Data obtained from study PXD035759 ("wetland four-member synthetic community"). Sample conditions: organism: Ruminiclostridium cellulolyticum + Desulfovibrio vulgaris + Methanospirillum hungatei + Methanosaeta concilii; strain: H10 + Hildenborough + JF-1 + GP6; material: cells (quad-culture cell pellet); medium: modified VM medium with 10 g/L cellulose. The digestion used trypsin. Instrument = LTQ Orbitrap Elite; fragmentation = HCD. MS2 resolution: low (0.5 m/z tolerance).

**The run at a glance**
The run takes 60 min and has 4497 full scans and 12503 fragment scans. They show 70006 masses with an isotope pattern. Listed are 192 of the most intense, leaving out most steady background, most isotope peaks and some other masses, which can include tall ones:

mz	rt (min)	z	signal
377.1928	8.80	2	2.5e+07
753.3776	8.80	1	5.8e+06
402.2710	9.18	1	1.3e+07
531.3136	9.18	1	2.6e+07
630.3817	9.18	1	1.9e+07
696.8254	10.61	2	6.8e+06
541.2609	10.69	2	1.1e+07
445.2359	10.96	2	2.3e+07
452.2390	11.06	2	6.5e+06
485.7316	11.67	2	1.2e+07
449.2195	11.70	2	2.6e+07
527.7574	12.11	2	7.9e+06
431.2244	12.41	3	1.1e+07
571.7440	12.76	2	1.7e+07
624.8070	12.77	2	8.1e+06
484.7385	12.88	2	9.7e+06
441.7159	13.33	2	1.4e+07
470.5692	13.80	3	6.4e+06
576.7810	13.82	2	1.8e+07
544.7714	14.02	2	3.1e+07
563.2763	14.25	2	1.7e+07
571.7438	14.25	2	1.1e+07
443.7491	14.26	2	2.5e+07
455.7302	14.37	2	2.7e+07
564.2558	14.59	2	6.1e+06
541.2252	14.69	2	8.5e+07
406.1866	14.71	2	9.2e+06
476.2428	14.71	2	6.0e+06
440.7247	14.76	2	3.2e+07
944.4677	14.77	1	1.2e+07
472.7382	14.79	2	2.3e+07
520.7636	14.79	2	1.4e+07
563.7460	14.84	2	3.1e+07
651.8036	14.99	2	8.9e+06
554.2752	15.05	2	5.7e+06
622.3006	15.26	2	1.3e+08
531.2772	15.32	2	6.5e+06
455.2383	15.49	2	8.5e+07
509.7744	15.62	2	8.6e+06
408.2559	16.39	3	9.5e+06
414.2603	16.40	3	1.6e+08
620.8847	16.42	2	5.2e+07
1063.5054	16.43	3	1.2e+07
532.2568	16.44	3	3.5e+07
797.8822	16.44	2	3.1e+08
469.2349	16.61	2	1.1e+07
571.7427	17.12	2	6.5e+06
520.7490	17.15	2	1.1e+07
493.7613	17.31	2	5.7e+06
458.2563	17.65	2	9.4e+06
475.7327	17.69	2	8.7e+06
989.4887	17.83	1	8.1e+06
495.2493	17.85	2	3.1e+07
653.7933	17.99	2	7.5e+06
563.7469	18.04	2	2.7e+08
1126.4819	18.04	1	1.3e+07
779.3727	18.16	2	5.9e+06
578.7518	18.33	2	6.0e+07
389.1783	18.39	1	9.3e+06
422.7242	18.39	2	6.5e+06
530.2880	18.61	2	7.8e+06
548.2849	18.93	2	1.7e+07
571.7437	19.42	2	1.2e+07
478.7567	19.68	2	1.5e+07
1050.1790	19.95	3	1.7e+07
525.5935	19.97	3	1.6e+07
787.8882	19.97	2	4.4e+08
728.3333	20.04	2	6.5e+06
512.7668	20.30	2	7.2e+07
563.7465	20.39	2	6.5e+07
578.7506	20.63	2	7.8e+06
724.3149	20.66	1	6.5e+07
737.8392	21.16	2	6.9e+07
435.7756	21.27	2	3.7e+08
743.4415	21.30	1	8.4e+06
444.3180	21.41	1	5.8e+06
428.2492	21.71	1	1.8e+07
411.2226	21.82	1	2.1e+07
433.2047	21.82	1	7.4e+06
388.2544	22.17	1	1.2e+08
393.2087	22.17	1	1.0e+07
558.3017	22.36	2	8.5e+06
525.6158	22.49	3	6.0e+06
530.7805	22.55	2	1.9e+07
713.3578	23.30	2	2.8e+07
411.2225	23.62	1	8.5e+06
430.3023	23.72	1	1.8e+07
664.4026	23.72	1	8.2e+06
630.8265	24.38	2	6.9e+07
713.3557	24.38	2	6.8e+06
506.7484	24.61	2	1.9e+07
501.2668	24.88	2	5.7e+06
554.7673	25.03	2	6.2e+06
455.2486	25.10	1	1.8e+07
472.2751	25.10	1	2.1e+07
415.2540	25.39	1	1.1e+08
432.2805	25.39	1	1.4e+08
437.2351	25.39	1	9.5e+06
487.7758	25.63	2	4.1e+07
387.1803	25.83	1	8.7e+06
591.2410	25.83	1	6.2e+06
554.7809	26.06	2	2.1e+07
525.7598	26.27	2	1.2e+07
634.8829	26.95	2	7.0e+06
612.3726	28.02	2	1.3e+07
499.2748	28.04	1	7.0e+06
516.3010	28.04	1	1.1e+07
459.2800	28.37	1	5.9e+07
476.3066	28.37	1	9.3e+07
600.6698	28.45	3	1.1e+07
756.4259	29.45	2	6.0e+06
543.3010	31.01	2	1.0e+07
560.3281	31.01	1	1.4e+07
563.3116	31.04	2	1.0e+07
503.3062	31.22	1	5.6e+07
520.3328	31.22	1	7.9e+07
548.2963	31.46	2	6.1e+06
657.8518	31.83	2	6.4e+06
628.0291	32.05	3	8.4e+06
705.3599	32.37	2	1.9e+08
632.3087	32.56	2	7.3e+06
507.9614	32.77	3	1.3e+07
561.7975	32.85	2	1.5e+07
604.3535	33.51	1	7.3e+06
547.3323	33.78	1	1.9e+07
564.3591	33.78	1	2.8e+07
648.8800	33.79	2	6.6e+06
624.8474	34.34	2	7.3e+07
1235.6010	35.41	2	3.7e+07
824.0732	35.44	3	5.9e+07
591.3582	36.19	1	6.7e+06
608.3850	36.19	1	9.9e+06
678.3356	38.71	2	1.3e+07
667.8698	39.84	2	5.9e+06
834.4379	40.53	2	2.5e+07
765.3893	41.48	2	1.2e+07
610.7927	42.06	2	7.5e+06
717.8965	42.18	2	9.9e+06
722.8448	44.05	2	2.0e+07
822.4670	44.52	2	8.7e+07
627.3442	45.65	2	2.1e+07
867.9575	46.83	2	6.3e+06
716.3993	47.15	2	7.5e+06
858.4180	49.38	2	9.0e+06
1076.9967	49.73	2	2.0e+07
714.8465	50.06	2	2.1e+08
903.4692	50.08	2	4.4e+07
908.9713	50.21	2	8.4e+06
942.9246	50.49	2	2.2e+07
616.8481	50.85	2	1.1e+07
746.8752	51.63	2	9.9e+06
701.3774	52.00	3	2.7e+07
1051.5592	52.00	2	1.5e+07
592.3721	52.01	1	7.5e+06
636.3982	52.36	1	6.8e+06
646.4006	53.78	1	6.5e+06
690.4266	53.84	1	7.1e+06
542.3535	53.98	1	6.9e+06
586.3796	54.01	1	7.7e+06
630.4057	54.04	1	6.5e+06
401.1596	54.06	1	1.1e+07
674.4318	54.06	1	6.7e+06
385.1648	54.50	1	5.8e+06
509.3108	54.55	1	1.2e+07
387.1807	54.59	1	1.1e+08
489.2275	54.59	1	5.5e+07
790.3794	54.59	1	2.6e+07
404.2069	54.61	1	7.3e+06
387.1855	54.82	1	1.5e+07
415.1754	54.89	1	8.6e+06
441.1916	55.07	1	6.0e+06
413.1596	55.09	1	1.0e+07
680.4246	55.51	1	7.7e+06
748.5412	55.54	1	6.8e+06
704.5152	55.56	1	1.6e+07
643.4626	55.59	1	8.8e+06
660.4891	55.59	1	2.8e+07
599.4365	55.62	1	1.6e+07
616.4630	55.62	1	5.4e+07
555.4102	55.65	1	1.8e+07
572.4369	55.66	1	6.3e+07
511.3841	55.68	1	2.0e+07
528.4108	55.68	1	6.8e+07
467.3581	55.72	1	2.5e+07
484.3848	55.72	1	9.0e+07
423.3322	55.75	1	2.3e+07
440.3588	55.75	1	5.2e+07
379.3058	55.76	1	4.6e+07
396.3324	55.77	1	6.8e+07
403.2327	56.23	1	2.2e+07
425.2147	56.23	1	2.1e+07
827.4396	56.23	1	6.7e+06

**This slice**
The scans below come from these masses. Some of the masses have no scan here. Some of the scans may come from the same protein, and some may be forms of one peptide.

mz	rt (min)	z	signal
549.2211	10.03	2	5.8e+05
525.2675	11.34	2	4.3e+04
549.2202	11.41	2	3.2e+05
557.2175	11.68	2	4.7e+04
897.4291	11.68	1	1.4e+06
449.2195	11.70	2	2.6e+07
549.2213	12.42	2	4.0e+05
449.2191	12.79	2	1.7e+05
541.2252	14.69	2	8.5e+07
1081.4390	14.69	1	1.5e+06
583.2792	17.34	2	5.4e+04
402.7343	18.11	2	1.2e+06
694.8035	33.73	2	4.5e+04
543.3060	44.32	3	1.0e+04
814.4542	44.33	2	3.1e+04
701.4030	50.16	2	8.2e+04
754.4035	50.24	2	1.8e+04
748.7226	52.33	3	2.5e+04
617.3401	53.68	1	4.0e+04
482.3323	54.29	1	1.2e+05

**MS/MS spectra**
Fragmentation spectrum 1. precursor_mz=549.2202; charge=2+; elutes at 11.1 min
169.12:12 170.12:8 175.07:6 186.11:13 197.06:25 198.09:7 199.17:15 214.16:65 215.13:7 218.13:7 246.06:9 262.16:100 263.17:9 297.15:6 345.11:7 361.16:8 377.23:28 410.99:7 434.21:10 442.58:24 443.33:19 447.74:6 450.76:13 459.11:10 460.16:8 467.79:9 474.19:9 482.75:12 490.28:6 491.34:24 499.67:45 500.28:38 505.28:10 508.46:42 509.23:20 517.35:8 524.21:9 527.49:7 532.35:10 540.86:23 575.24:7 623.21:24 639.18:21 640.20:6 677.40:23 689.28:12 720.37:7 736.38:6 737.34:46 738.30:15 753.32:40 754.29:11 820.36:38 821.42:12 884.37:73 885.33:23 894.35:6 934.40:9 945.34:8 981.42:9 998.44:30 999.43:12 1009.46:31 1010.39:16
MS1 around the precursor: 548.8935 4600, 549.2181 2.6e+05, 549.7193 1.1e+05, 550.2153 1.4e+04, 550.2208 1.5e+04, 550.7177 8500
Ions assigned: 262.16 -> y2, 884.37 -> y7, 214.16 -> b2, 499.67 -> y8^2+, 753.32 -> y6, 998.44 -> y8, 377.23 -> y3, 197.06 -> b2-NH3, 885.33 -> y7 13C, 639.18 -> y5, 186.11 -> a2, 999.43 -> y8 13C, 754.29 -> y6 13C, 459.11 -> b4, 524.21 -> y4, 981.42 -> y8-NH3, 345.11 -> b3, 736.38 -> y6-NH3, 640.20 -> y5 13C, 175.07 -> y1
Best match: VNMNDM(+15.99)DSR [65%]; else VNM(+15.99)NDMDSR [30%]
Too few site-determining ions to place the modification firmly.

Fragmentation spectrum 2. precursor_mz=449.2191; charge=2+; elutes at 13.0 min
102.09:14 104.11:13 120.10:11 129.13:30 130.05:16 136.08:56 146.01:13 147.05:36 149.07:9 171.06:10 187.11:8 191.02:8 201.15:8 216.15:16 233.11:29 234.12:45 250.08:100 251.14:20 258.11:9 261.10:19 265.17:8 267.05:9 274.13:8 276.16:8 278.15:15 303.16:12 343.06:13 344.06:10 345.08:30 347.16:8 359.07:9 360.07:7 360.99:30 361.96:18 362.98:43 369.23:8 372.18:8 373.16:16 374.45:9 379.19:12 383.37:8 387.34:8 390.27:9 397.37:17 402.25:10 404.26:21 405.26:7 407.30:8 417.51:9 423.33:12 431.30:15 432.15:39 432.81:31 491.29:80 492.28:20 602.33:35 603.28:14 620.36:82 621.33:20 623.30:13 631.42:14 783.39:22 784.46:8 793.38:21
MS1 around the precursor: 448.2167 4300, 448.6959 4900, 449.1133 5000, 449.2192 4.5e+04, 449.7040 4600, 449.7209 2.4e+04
Ions assigned: 250.08 -> a2, 620.36 -> y6, 491.29 -> y5, 136.08 -> imm(Y), 234.12 -> y2, 147.05 -> y1, 129.13 -> y1-H2O, 783.39 -> y7, 404.26 -> y4, 492.28 -> y5 13C, 621.33 -> y6 13C, 261.10 -> b2-NH3, 216.15 -> y2-H2O, 278.15 -> b2, 379.19 -> a3, 407.30 -> b3, 383.37 -> y7-H2O^2+, 387.34 -> y4-NH3, 347.16 -> y3, 784.46 -> y7 13C, 405.26 -> y4 13C
Best match: NYESGLSK [99%]

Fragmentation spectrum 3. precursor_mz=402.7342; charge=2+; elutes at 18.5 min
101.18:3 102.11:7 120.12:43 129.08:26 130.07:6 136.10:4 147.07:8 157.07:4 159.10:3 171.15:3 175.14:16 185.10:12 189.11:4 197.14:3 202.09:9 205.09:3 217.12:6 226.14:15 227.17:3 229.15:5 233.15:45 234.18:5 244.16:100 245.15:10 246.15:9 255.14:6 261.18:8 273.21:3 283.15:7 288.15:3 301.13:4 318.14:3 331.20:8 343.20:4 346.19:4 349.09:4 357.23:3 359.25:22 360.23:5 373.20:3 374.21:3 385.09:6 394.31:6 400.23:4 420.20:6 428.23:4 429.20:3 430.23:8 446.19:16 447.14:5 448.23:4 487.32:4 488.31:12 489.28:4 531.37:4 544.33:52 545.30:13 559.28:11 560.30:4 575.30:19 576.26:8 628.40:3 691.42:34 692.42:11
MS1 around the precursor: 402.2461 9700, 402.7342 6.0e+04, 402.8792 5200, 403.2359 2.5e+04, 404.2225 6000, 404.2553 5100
Ions assigned: -
Best match: no confident match

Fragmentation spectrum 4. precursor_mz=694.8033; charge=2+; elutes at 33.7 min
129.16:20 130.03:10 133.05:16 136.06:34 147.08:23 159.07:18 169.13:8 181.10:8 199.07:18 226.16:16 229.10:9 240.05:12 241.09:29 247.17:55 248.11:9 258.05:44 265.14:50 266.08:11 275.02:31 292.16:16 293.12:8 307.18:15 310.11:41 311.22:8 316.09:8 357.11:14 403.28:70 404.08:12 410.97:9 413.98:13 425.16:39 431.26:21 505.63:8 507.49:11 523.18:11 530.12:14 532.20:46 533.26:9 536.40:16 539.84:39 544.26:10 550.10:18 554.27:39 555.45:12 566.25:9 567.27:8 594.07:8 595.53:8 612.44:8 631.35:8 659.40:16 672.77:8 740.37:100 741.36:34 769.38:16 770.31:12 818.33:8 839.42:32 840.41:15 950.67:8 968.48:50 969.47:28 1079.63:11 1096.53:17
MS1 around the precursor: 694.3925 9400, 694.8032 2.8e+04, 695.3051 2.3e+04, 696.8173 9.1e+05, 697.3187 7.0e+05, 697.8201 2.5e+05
Ions assigned: 740.37 -> y5, 265.14 -> a2, 968.48 -> y7, 532.20 -> b4-H2O, 310.11 -> y2, 554.27 -> y4, 425.16 -> y3, 741.36 -> y5 13C, 136.06 -> imm(Y), 839.42 -> y6, 969.47 -> y7 13C, 147.08 -> y1, 129.16 -> y1-H2O, 550.10 -> b4, 159.07 -> imm(W), 1096.53 -> y8, 292.16 -> y2-H2O, 840.41 -> y6 13C, 555.45 -> y4 13C, 631.35 -> b5-H2O, 818.33 -> b6-NH3
Best match: EYQEVWEDYK [99%]

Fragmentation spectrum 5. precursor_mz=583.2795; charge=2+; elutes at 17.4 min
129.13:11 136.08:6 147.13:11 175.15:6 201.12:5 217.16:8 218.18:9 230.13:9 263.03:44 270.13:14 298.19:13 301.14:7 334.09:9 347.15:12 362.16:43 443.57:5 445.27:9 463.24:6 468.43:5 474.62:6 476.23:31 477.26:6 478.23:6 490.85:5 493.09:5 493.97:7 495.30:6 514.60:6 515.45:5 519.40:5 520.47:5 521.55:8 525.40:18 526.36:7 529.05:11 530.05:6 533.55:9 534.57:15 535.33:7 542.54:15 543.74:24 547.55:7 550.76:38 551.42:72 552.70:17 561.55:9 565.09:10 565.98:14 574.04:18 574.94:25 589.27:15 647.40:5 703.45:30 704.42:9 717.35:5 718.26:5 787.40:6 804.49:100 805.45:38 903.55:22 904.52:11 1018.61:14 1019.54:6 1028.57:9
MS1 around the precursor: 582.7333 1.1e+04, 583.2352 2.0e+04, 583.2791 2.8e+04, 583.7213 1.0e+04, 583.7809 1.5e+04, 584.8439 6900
Ions assigned: 804.49 -> y7, 263.03 -> b2, 362.16 -> b3, 805.45 -> y7 13C, 476.23 -> y4, 703.45 -> y6, 903.55 -> y8, 589.27 -> y5, 1018.61 -> y9, 347.15 -> y3, 904.52 -> y8 13C, 704.42 -> y6 13C, 445.27 -> b4-H2O, 334.09 -> a3, 463.24 -> b4, 787.40 -> y7-NH3, 477.26 -> y4 13C, 175.15 -> y1, 1019.54 -> y9 13C
Best match: M(+15.99)DVTNLETAR [99%]

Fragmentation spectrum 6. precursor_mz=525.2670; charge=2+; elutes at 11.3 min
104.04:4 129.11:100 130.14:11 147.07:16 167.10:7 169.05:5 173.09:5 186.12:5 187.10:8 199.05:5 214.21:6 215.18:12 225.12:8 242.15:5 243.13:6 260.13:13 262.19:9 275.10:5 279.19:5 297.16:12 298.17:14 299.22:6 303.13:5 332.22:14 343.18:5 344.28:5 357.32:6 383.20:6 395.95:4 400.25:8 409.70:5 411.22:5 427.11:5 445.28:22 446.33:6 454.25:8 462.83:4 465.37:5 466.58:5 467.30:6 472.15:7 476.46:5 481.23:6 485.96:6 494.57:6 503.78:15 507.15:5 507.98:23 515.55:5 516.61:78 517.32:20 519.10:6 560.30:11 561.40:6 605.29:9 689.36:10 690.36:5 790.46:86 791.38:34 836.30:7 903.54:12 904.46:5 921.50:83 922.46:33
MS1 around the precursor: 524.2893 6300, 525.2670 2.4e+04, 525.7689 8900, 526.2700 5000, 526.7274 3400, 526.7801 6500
Ions assigned: 129.11 -> y1-H2O, 790.46 -> y8, 921.50 -> y9, 516.61 -> precursor-H2O^2+, 791.38 -> y8 13C, 922.46 -> y9 13C, 445.28 -> y5, 147.07 -> y1, 332.22 -> y4, 260.13 -> b2, 903.54 -> b9, 560.30 -> y6, 689.36 -> y7, 605.29 -> b5, 472.15 -> b4-H2O, 243.13 -> b2-NH3, 446.33 -> y5 13C, 343.18 -> b3-H2O, 242.15 -> b2-H2O, 275.10 -> y3, 104.04 -> imm(M)
Best match: KMTEDLGGAK [99%]

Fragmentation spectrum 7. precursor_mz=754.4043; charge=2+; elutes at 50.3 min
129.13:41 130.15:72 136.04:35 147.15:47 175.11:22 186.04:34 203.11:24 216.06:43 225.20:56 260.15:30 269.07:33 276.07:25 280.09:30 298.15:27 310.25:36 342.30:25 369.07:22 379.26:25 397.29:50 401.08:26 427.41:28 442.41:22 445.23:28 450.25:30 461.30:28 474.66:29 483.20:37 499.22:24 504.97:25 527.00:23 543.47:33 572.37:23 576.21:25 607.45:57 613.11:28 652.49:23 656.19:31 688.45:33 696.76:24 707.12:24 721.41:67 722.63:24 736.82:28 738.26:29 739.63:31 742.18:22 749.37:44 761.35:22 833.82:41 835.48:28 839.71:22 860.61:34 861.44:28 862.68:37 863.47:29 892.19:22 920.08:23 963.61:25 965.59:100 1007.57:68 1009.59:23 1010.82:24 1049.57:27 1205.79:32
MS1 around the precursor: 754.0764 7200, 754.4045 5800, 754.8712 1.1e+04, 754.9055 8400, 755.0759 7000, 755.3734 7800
Ions assigned: -
Best match: no confident match

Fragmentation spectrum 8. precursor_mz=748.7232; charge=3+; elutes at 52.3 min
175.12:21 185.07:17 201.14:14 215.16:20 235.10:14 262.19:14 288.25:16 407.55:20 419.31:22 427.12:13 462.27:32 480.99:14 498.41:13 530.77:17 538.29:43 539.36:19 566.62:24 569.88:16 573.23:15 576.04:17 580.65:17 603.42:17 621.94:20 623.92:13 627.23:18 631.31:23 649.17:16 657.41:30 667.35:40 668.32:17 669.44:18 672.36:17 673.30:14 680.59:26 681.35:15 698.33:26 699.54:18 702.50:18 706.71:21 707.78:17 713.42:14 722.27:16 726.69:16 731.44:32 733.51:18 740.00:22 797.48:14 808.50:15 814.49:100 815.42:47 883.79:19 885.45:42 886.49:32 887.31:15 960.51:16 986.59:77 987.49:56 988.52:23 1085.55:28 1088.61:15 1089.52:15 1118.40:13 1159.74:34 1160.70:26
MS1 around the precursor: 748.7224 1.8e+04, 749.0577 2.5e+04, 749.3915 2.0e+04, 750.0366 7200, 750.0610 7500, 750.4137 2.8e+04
Ions assigned: 814.49 -> y6, 986.59 -> y8, 987.49 -> y8 13C, 815.42 -> y6 13C, 538.29 -> y4, 885.45 -> y7, 667.35 -> y5, 1159.74 -> b11, 462.27 -> b4, 1085.55 -> y9, 680.59 -> b13^2+, 1160.70 -> b11 13C, 175.12 -> y1, 539.36 -> y4 13C, 672.36 -> b6, 580.65 -> b11^2+, 668.32 -> y5 13C, 1088.61 -> b10, 262.19 -> y2
Best match: AKYVPITDAEAVTAFEYLSR [99%]

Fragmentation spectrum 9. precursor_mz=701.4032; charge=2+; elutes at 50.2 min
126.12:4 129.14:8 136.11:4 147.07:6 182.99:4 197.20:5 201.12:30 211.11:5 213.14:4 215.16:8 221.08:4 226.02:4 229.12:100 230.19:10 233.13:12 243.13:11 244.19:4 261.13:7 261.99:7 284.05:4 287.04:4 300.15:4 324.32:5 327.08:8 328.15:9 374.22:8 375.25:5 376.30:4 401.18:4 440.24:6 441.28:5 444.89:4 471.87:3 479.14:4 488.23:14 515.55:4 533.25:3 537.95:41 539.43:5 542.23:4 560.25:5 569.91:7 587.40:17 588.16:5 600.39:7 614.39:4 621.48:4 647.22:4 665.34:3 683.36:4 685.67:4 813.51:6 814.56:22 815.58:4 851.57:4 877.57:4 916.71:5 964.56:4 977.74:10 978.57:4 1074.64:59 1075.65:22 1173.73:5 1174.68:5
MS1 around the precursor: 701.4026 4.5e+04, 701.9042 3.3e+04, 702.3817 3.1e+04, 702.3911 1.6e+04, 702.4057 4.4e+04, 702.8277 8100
Ions assigned: 229.12 -> b2, 1074.64 -> y9, 537.95 -> y9^2+, 201.12 -> a2, 814.56 -> y7, 1075.65 -> y9 13C, 587.40 -> y5, 488.23 -> y4, 977.74 -> y8, 328.15 -> b3, 129.14 -> y1-H2O, 147.07 -> y1, 1173.73 -> y10, 375.25 -> y3, 560.25 -> a5, 211.11 -> b2-H2O, 1174.68 -> y10 13C, 136.11 -> imm(Y), 300.15 -> a3, 978.57 -> y8 13C
Best match: VEVPYINVIIDK [99%]

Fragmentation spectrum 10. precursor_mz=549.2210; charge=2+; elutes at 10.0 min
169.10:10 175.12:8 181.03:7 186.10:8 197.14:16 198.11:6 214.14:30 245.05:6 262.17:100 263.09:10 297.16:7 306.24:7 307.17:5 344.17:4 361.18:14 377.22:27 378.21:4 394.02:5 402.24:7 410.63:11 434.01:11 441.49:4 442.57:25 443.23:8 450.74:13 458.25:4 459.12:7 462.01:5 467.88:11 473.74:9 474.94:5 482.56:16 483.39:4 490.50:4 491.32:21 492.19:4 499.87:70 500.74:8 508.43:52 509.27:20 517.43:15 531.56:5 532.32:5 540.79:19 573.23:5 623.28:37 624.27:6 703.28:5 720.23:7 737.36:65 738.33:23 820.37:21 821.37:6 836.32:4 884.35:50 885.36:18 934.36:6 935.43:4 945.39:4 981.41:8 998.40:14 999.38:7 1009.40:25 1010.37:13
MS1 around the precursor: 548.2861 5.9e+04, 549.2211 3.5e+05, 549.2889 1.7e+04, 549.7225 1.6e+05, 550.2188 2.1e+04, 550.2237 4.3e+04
Ions assigned: 262.17 -> y2, 499.87 -> y8^2+, 737.36 -> y6, 508.43 -> y4, 884.35 -> y7, 623.28 -> y5, 214.14 -> b2, 377.22 -> y3, 738.33 -> y6 13C, 509.27 -> y4 13C, 885.36 -> y7 13C, 197.14 -> b2-NH3, 998.40 -> y8, 361.18 -> b3, 175.12 -> y1, 186.10 -> a2, 981.41 -> y8-NH3, 999.38 -> y8 13C, 720.23 -> y6-NH3, 624.27 -> y5 13C, 703.28 -> b6-H2O, 573.23 -> b5-NH3, 458.25 -> b4-NH3, 344.17 -> b3-NH3, 378.21 -> y3 13C, 836.32 -> b7
Best match: VNM(+15.99)NDMDSR [99%]

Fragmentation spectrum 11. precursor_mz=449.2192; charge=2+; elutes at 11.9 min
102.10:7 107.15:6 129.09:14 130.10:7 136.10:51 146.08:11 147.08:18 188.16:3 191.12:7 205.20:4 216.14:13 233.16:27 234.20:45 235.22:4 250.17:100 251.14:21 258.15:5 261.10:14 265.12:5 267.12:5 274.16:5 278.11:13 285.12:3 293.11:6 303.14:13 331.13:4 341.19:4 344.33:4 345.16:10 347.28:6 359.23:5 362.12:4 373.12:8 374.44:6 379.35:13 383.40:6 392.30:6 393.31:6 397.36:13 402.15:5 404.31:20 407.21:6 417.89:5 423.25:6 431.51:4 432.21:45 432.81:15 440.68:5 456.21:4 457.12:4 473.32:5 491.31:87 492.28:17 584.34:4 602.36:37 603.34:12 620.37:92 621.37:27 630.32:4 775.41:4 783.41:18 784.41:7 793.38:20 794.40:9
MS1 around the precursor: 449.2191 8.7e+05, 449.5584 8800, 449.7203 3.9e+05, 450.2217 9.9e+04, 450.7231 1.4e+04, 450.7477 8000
Same precursor as scan 2. Shared peaks include that scan's b3, y1, y2, y3, y4, y5, y6 and y7.
Ions assigned: 250.17 -> a2, 620.37 -> y6, 491.31 -> y5, 136.10 -> imm(Y), 234.20 -> y2, 621.37 -> y6 13C, 404.31 -> y4, 147.08 -> y1, 783.41 -> y7, 492.28 -> y5 13C, 129.09 -> y1-H2O, 261.10 -> b2-NH3, 278.11 -> b2, 216.14 -> y2-H2O, 784.41 -> y7 13C, 347.28 -> y3, 407.21 -> b3, 392.30 -> y7^2+, 473.32 -> y5-H2O
Best match: NYESGLSK [99%]

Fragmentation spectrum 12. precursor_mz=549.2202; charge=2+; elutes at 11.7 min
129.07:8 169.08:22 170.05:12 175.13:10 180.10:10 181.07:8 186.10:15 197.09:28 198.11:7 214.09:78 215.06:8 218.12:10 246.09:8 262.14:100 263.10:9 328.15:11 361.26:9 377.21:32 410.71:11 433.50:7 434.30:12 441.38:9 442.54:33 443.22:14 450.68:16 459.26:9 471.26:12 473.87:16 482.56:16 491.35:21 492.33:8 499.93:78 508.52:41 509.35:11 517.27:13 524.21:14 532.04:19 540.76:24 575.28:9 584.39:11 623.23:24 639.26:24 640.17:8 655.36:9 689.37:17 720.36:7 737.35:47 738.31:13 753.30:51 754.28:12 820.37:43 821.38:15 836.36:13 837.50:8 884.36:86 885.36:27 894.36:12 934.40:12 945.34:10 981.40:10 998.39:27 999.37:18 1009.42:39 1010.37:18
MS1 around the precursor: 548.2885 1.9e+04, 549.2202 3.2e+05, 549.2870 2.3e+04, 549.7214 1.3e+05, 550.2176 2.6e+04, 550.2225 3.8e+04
Same precursor as scan 10, but 2 min later. The peaks in common include scan 10's y1, y2, y3, y5, y6, y7, y8 and y8^2+.
Ions assigned: 262.14 -> y2, 884.36 -> y7, 214.09 -> b2, 499.93 -> y8^2+, 737.35 -> y6, 442.54 -> y7^2+, 377.21 -> y3, 197.09 -> b2-NH3, 885.36 -> y7 13C, 998.39 -> y8, 623.23 -> y5, 999.37 -> y8 13C, 186.10 -> a2, 836.36 -> b7, 738.31 -> y6 13C, 981.40 -> y8-NH3, 175.13 -> y1, 361.26 -> b3, 837.50 -> b7 13C, 720.36 -> y6-NH3
Best match: VNM(+15.99)NDMDSR [80%]; else VNMNDM(+15.99)DSR [20%]
Too few site-determining ions to place the modification firmly.

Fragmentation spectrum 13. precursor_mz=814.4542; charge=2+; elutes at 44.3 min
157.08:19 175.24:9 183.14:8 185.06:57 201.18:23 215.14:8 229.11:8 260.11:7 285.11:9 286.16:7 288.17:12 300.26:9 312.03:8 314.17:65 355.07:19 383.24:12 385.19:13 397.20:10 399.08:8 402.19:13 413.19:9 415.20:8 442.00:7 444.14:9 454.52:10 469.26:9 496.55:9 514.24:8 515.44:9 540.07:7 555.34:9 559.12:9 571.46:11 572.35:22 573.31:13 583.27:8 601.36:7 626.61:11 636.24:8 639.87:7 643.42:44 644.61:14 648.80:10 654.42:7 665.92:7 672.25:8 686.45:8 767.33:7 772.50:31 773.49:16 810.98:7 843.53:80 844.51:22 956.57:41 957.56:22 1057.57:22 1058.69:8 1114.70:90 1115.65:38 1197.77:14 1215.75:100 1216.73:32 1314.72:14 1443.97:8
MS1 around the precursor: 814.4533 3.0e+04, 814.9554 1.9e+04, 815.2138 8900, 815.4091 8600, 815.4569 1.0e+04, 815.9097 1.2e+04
Ions assigned: 1215.75 -> y12, 1114.70 -> y11, 843.53 -> y8, 314.17 -> b3, 185.06 -> b2, 643.42 -> y6, 956.57 -> y9, 1115.65 -> y11 13C, 1216.73 -> y12 13C, 772.50 -> y7, 572.35 -> y5, 957.56 -> y9 13C, 1057.57 -> y10, 844.51 -> y8 13C, 157.08 -> y1-H2O or a2, 773.49 -> y7 13C, 1314.72 -> y13, 644.61 -> y6 13C, 402.19 -> y3, 385.19 -> y3-NH3 or a4, 288.17 -> y2, 571.46 -> b6, 175.24 -> y1, 413.19 -> b4, 555.34 -> y5-NH3, 515.44 -> y4, 672.25 -> b7, 514.24 -> b5, 1443.97 -> y14, 1058.69 -> y10 13C, 654.42 -> b7-H2O, 767.33 -> b8-H2O
Best match: LAEVTGTLAEAGINIR [99%]

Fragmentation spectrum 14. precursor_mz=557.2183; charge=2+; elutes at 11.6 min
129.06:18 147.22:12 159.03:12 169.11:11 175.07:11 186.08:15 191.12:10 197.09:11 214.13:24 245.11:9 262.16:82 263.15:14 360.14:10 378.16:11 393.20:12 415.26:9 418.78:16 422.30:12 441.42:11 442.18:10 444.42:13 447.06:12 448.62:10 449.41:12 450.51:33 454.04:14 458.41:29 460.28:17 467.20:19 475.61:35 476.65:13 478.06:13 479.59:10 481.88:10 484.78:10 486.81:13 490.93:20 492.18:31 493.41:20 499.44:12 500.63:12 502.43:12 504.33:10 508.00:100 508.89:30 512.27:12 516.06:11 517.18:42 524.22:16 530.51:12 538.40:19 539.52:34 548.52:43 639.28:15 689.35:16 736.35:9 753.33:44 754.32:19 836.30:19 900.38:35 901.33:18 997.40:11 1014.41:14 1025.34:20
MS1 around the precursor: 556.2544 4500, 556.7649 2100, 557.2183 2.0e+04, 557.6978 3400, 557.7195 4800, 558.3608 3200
Against scan 10, this peptide measures about 15.99 Da heavier. Recurring here: scan 10's b2, y1 and y2. Shifted by that mass: scan 10's y4 to 524.22, y5 to 639.28, y6 to 753.33, y7 to 900.38, y8 to 1014.41.
Ions assigned: 508.00 -> y8^2+, 262.16 -> y2, 753.33 -> y6, 548.52 -> precursor-H2O^2+, 900.38 -> y7, 450.51 -> y7^2+, 214.13 -> b2, 754.32 -> y6 13C, 901.33 -> y7 13C, 524.22 -> y4, 186.08 -> a2, 639.28 -> y5, 1014.41 -> y8, 175.07 -> y1, 197.09 -> b2-NH3, 997.40 -> y8-NH3, 360.14 -> y3-NH3, 245.11 -> y2-NH3
Best match: VNM(+15.99)NDM(+15.99)DSR [99%]

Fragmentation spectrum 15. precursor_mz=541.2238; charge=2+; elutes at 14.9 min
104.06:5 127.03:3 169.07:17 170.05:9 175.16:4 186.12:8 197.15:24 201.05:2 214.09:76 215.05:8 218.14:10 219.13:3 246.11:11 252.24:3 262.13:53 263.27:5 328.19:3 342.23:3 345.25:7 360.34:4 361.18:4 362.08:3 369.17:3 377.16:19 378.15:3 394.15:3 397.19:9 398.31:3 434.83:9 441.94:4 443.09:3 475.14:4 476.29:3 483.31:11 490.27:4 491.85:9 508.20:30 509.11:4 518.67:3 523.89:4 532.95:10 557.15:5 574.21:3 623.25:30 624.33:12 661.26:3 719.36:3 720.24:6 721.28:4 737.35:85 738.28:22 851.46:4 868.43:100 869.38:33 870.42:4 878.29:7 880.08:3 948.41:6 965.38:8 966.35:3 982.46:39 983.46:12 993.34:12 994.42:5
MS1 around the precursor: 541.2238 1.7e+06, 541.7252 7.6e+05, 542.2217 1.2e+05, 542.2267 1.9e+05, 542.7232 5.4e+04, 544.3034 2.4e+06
Relative to scan 10, this peptide measures about 15.99 Da lighter. The peaks in common include scan 10's b2, y1, y2, y3, y4, y5 and y6. Shifted by that mass, divided by the ion's charge: scan 10's b3 to 345.25, y7 to 868.43, y8 to 982.46, y8^2+ to 491.85.
Ions assigned: 868.43 -> y7, 737.35 -> y6, 214.09 -> b2, 262.13 -> y2, 982.46 -> y8, 869.38 -> y7 13C, 623.25 -> y5, 508.20 -> y4, 197.15 -> b2-NH3, 738.28 -> y6 13C, 377.16 -> y3, 983.46 -> y8 13C, 624.33 -> y5 13C, 491.85 -> y8^2+, 434.83 -> y7^2+, 186.12 -> a2, 965.38 -> y8-NH3, 345.25 -> b3, 720.24 -> y6-NH3, 104.06 -> imm(M), 557.15 -> b5-NH3, 490.27 -> y4-H2O, 509.11 -> y4 13C, 721.28 -> y6-NH3 13C, 175.16 -> y1, 574.21 -> b5, 328.19 -> b3-NH3, 719.36 -> y6-H2O, 378.15 -> y3 13C, 966.35 -> y8-NH3 13C, 369.17 -> y6^2+
Best match: VNMNDMDSR [99%]

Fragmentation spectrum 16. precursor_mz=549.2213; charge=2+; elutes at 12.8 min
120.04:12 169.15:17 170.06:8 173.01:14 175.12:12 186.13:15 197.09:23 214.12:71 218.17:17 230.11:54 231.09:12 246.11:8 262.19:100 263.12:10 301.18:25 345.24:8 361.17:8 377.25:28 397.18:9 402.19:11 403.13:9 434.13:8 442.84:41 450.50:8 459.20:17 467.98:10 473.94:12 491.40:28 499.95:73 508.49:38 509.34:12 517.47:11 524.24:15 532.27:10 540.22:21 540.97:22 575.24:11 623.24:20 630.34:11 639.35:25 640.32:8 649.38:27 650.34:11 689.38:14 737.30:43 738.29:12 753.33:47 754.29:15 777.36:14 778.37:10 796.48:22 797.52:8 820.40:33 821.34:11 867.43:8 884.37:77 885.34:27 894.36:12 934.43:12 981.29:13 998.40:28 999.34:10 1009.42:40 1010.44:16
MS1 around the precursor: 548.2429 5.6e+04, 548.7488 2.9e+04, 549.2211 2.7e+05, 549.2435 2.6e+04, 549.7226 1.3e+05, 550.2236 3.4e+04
Same precursor as scan 10, but 3 min later. A modification may sit on another residue here, which would move the fragments between the two sites. Shared peaks include scan 10's b2, y1, y2, y3, y7, y8 and y8^2+.
Ions assigned: 262.19 -> y2, 884.37 -> y7, 499.95 -> y8^2+, 214.12 -> b2, 753.33 -> y6, 442.84 -> y7^2+, 998.40 -> y8, 377.25 -> y3, 885.34 -> y7 13C, 639.35 -> y5, 197.09 -> b2-NH3, 540.22 -> precursor-H2O^2+, 459.20 -> b4, 186.13 -> a2, 754.29 -> y6 13C, 524.24 -> y4, 175.12 -> y1, 999.34 -> y8 13C, 640.32 -> y5 13C, 345.24 -> b3
Best match: VNMNDM(+15.99)DSR [55%]; else VNM(+15.99)NDMDSR [45%]
Too few site-determining ions to place the modification firmly.

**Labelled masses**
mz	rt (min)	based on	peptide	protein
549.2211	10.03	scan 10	VNM(+15.99)NDMDSR	Uncharacterized protein (B8I561)
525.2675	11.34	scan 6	KMTEDLGGAK	trpB
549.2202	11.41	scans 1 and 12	VNM(+15.99)NDMDSR (site uncertain)	Uncharacterized protein (B8I561)
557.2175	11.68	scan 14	VNM(+15.99)NDM(+15.99)DSR	Uncharacterized protein (B8I561)
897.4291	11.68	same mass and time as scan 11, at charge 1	NYESGLSK	Uncharacterized protein (B8I561)
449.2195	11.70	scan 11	NYESGLSK	Uncharacterized protein (B8I561)
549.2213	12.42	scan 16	VNMNDM(+15.99)DSR (site uncertain)	Uncharacterized protein (B8I561)
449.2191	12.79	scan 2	NYESGLSK	Uncharacterized protein (B8I561)
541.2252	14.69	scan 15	VNMNDMDSR	Uncharacterized protein (B8I561)
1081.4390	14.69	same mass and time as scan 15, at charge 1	VNMNDMDSR	Uncharacterized protein (B8I561)
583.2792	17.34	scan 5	M(+15.99)DVTNLETAR	hdrC
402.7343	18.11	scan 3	not assigned	-
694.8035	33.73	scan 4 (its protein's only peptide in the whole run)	EYQEVWEDYK	Amidohydrolase (B8I819) (rests on one peptide)
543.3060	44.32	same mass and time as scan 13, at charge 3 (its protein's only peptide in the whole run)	LAEVTGTLAEAGINIR	ACT domain protein (Q72BM3) (rests on one peptide)
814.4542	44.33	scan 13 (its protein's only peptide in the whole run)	LAEVTGTLAEAGINIR	ACT domain protein (Q72BM3) (rests on one peptide)
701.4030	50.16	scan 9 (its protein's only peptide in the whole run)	VEVPYINVIIDK	Type I restriction enzyme endonuclease subunit (B8I7G6) (rests on one peptide)
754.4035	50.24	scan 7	not assigned	-
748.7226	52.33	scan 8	AKYVPITDAEAVTAFEYLSR	trpB
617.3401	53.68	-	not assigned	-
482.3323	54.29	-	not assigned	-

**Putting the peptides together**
- Scans 1, 2, 10, 11, 12, 14, 15 and 16: 2 peptides of Uncharacterized protein (Ccel_0254, B8I561). These scans cover residues 328-336 and 377-384 of its 400 residues.
- Scans 6 and 8: 2 peptides of Tryptophan synthase beta chain (trpB, B8I0V2). These scans cover residues 61-70 and 320-339 of its 394 residues.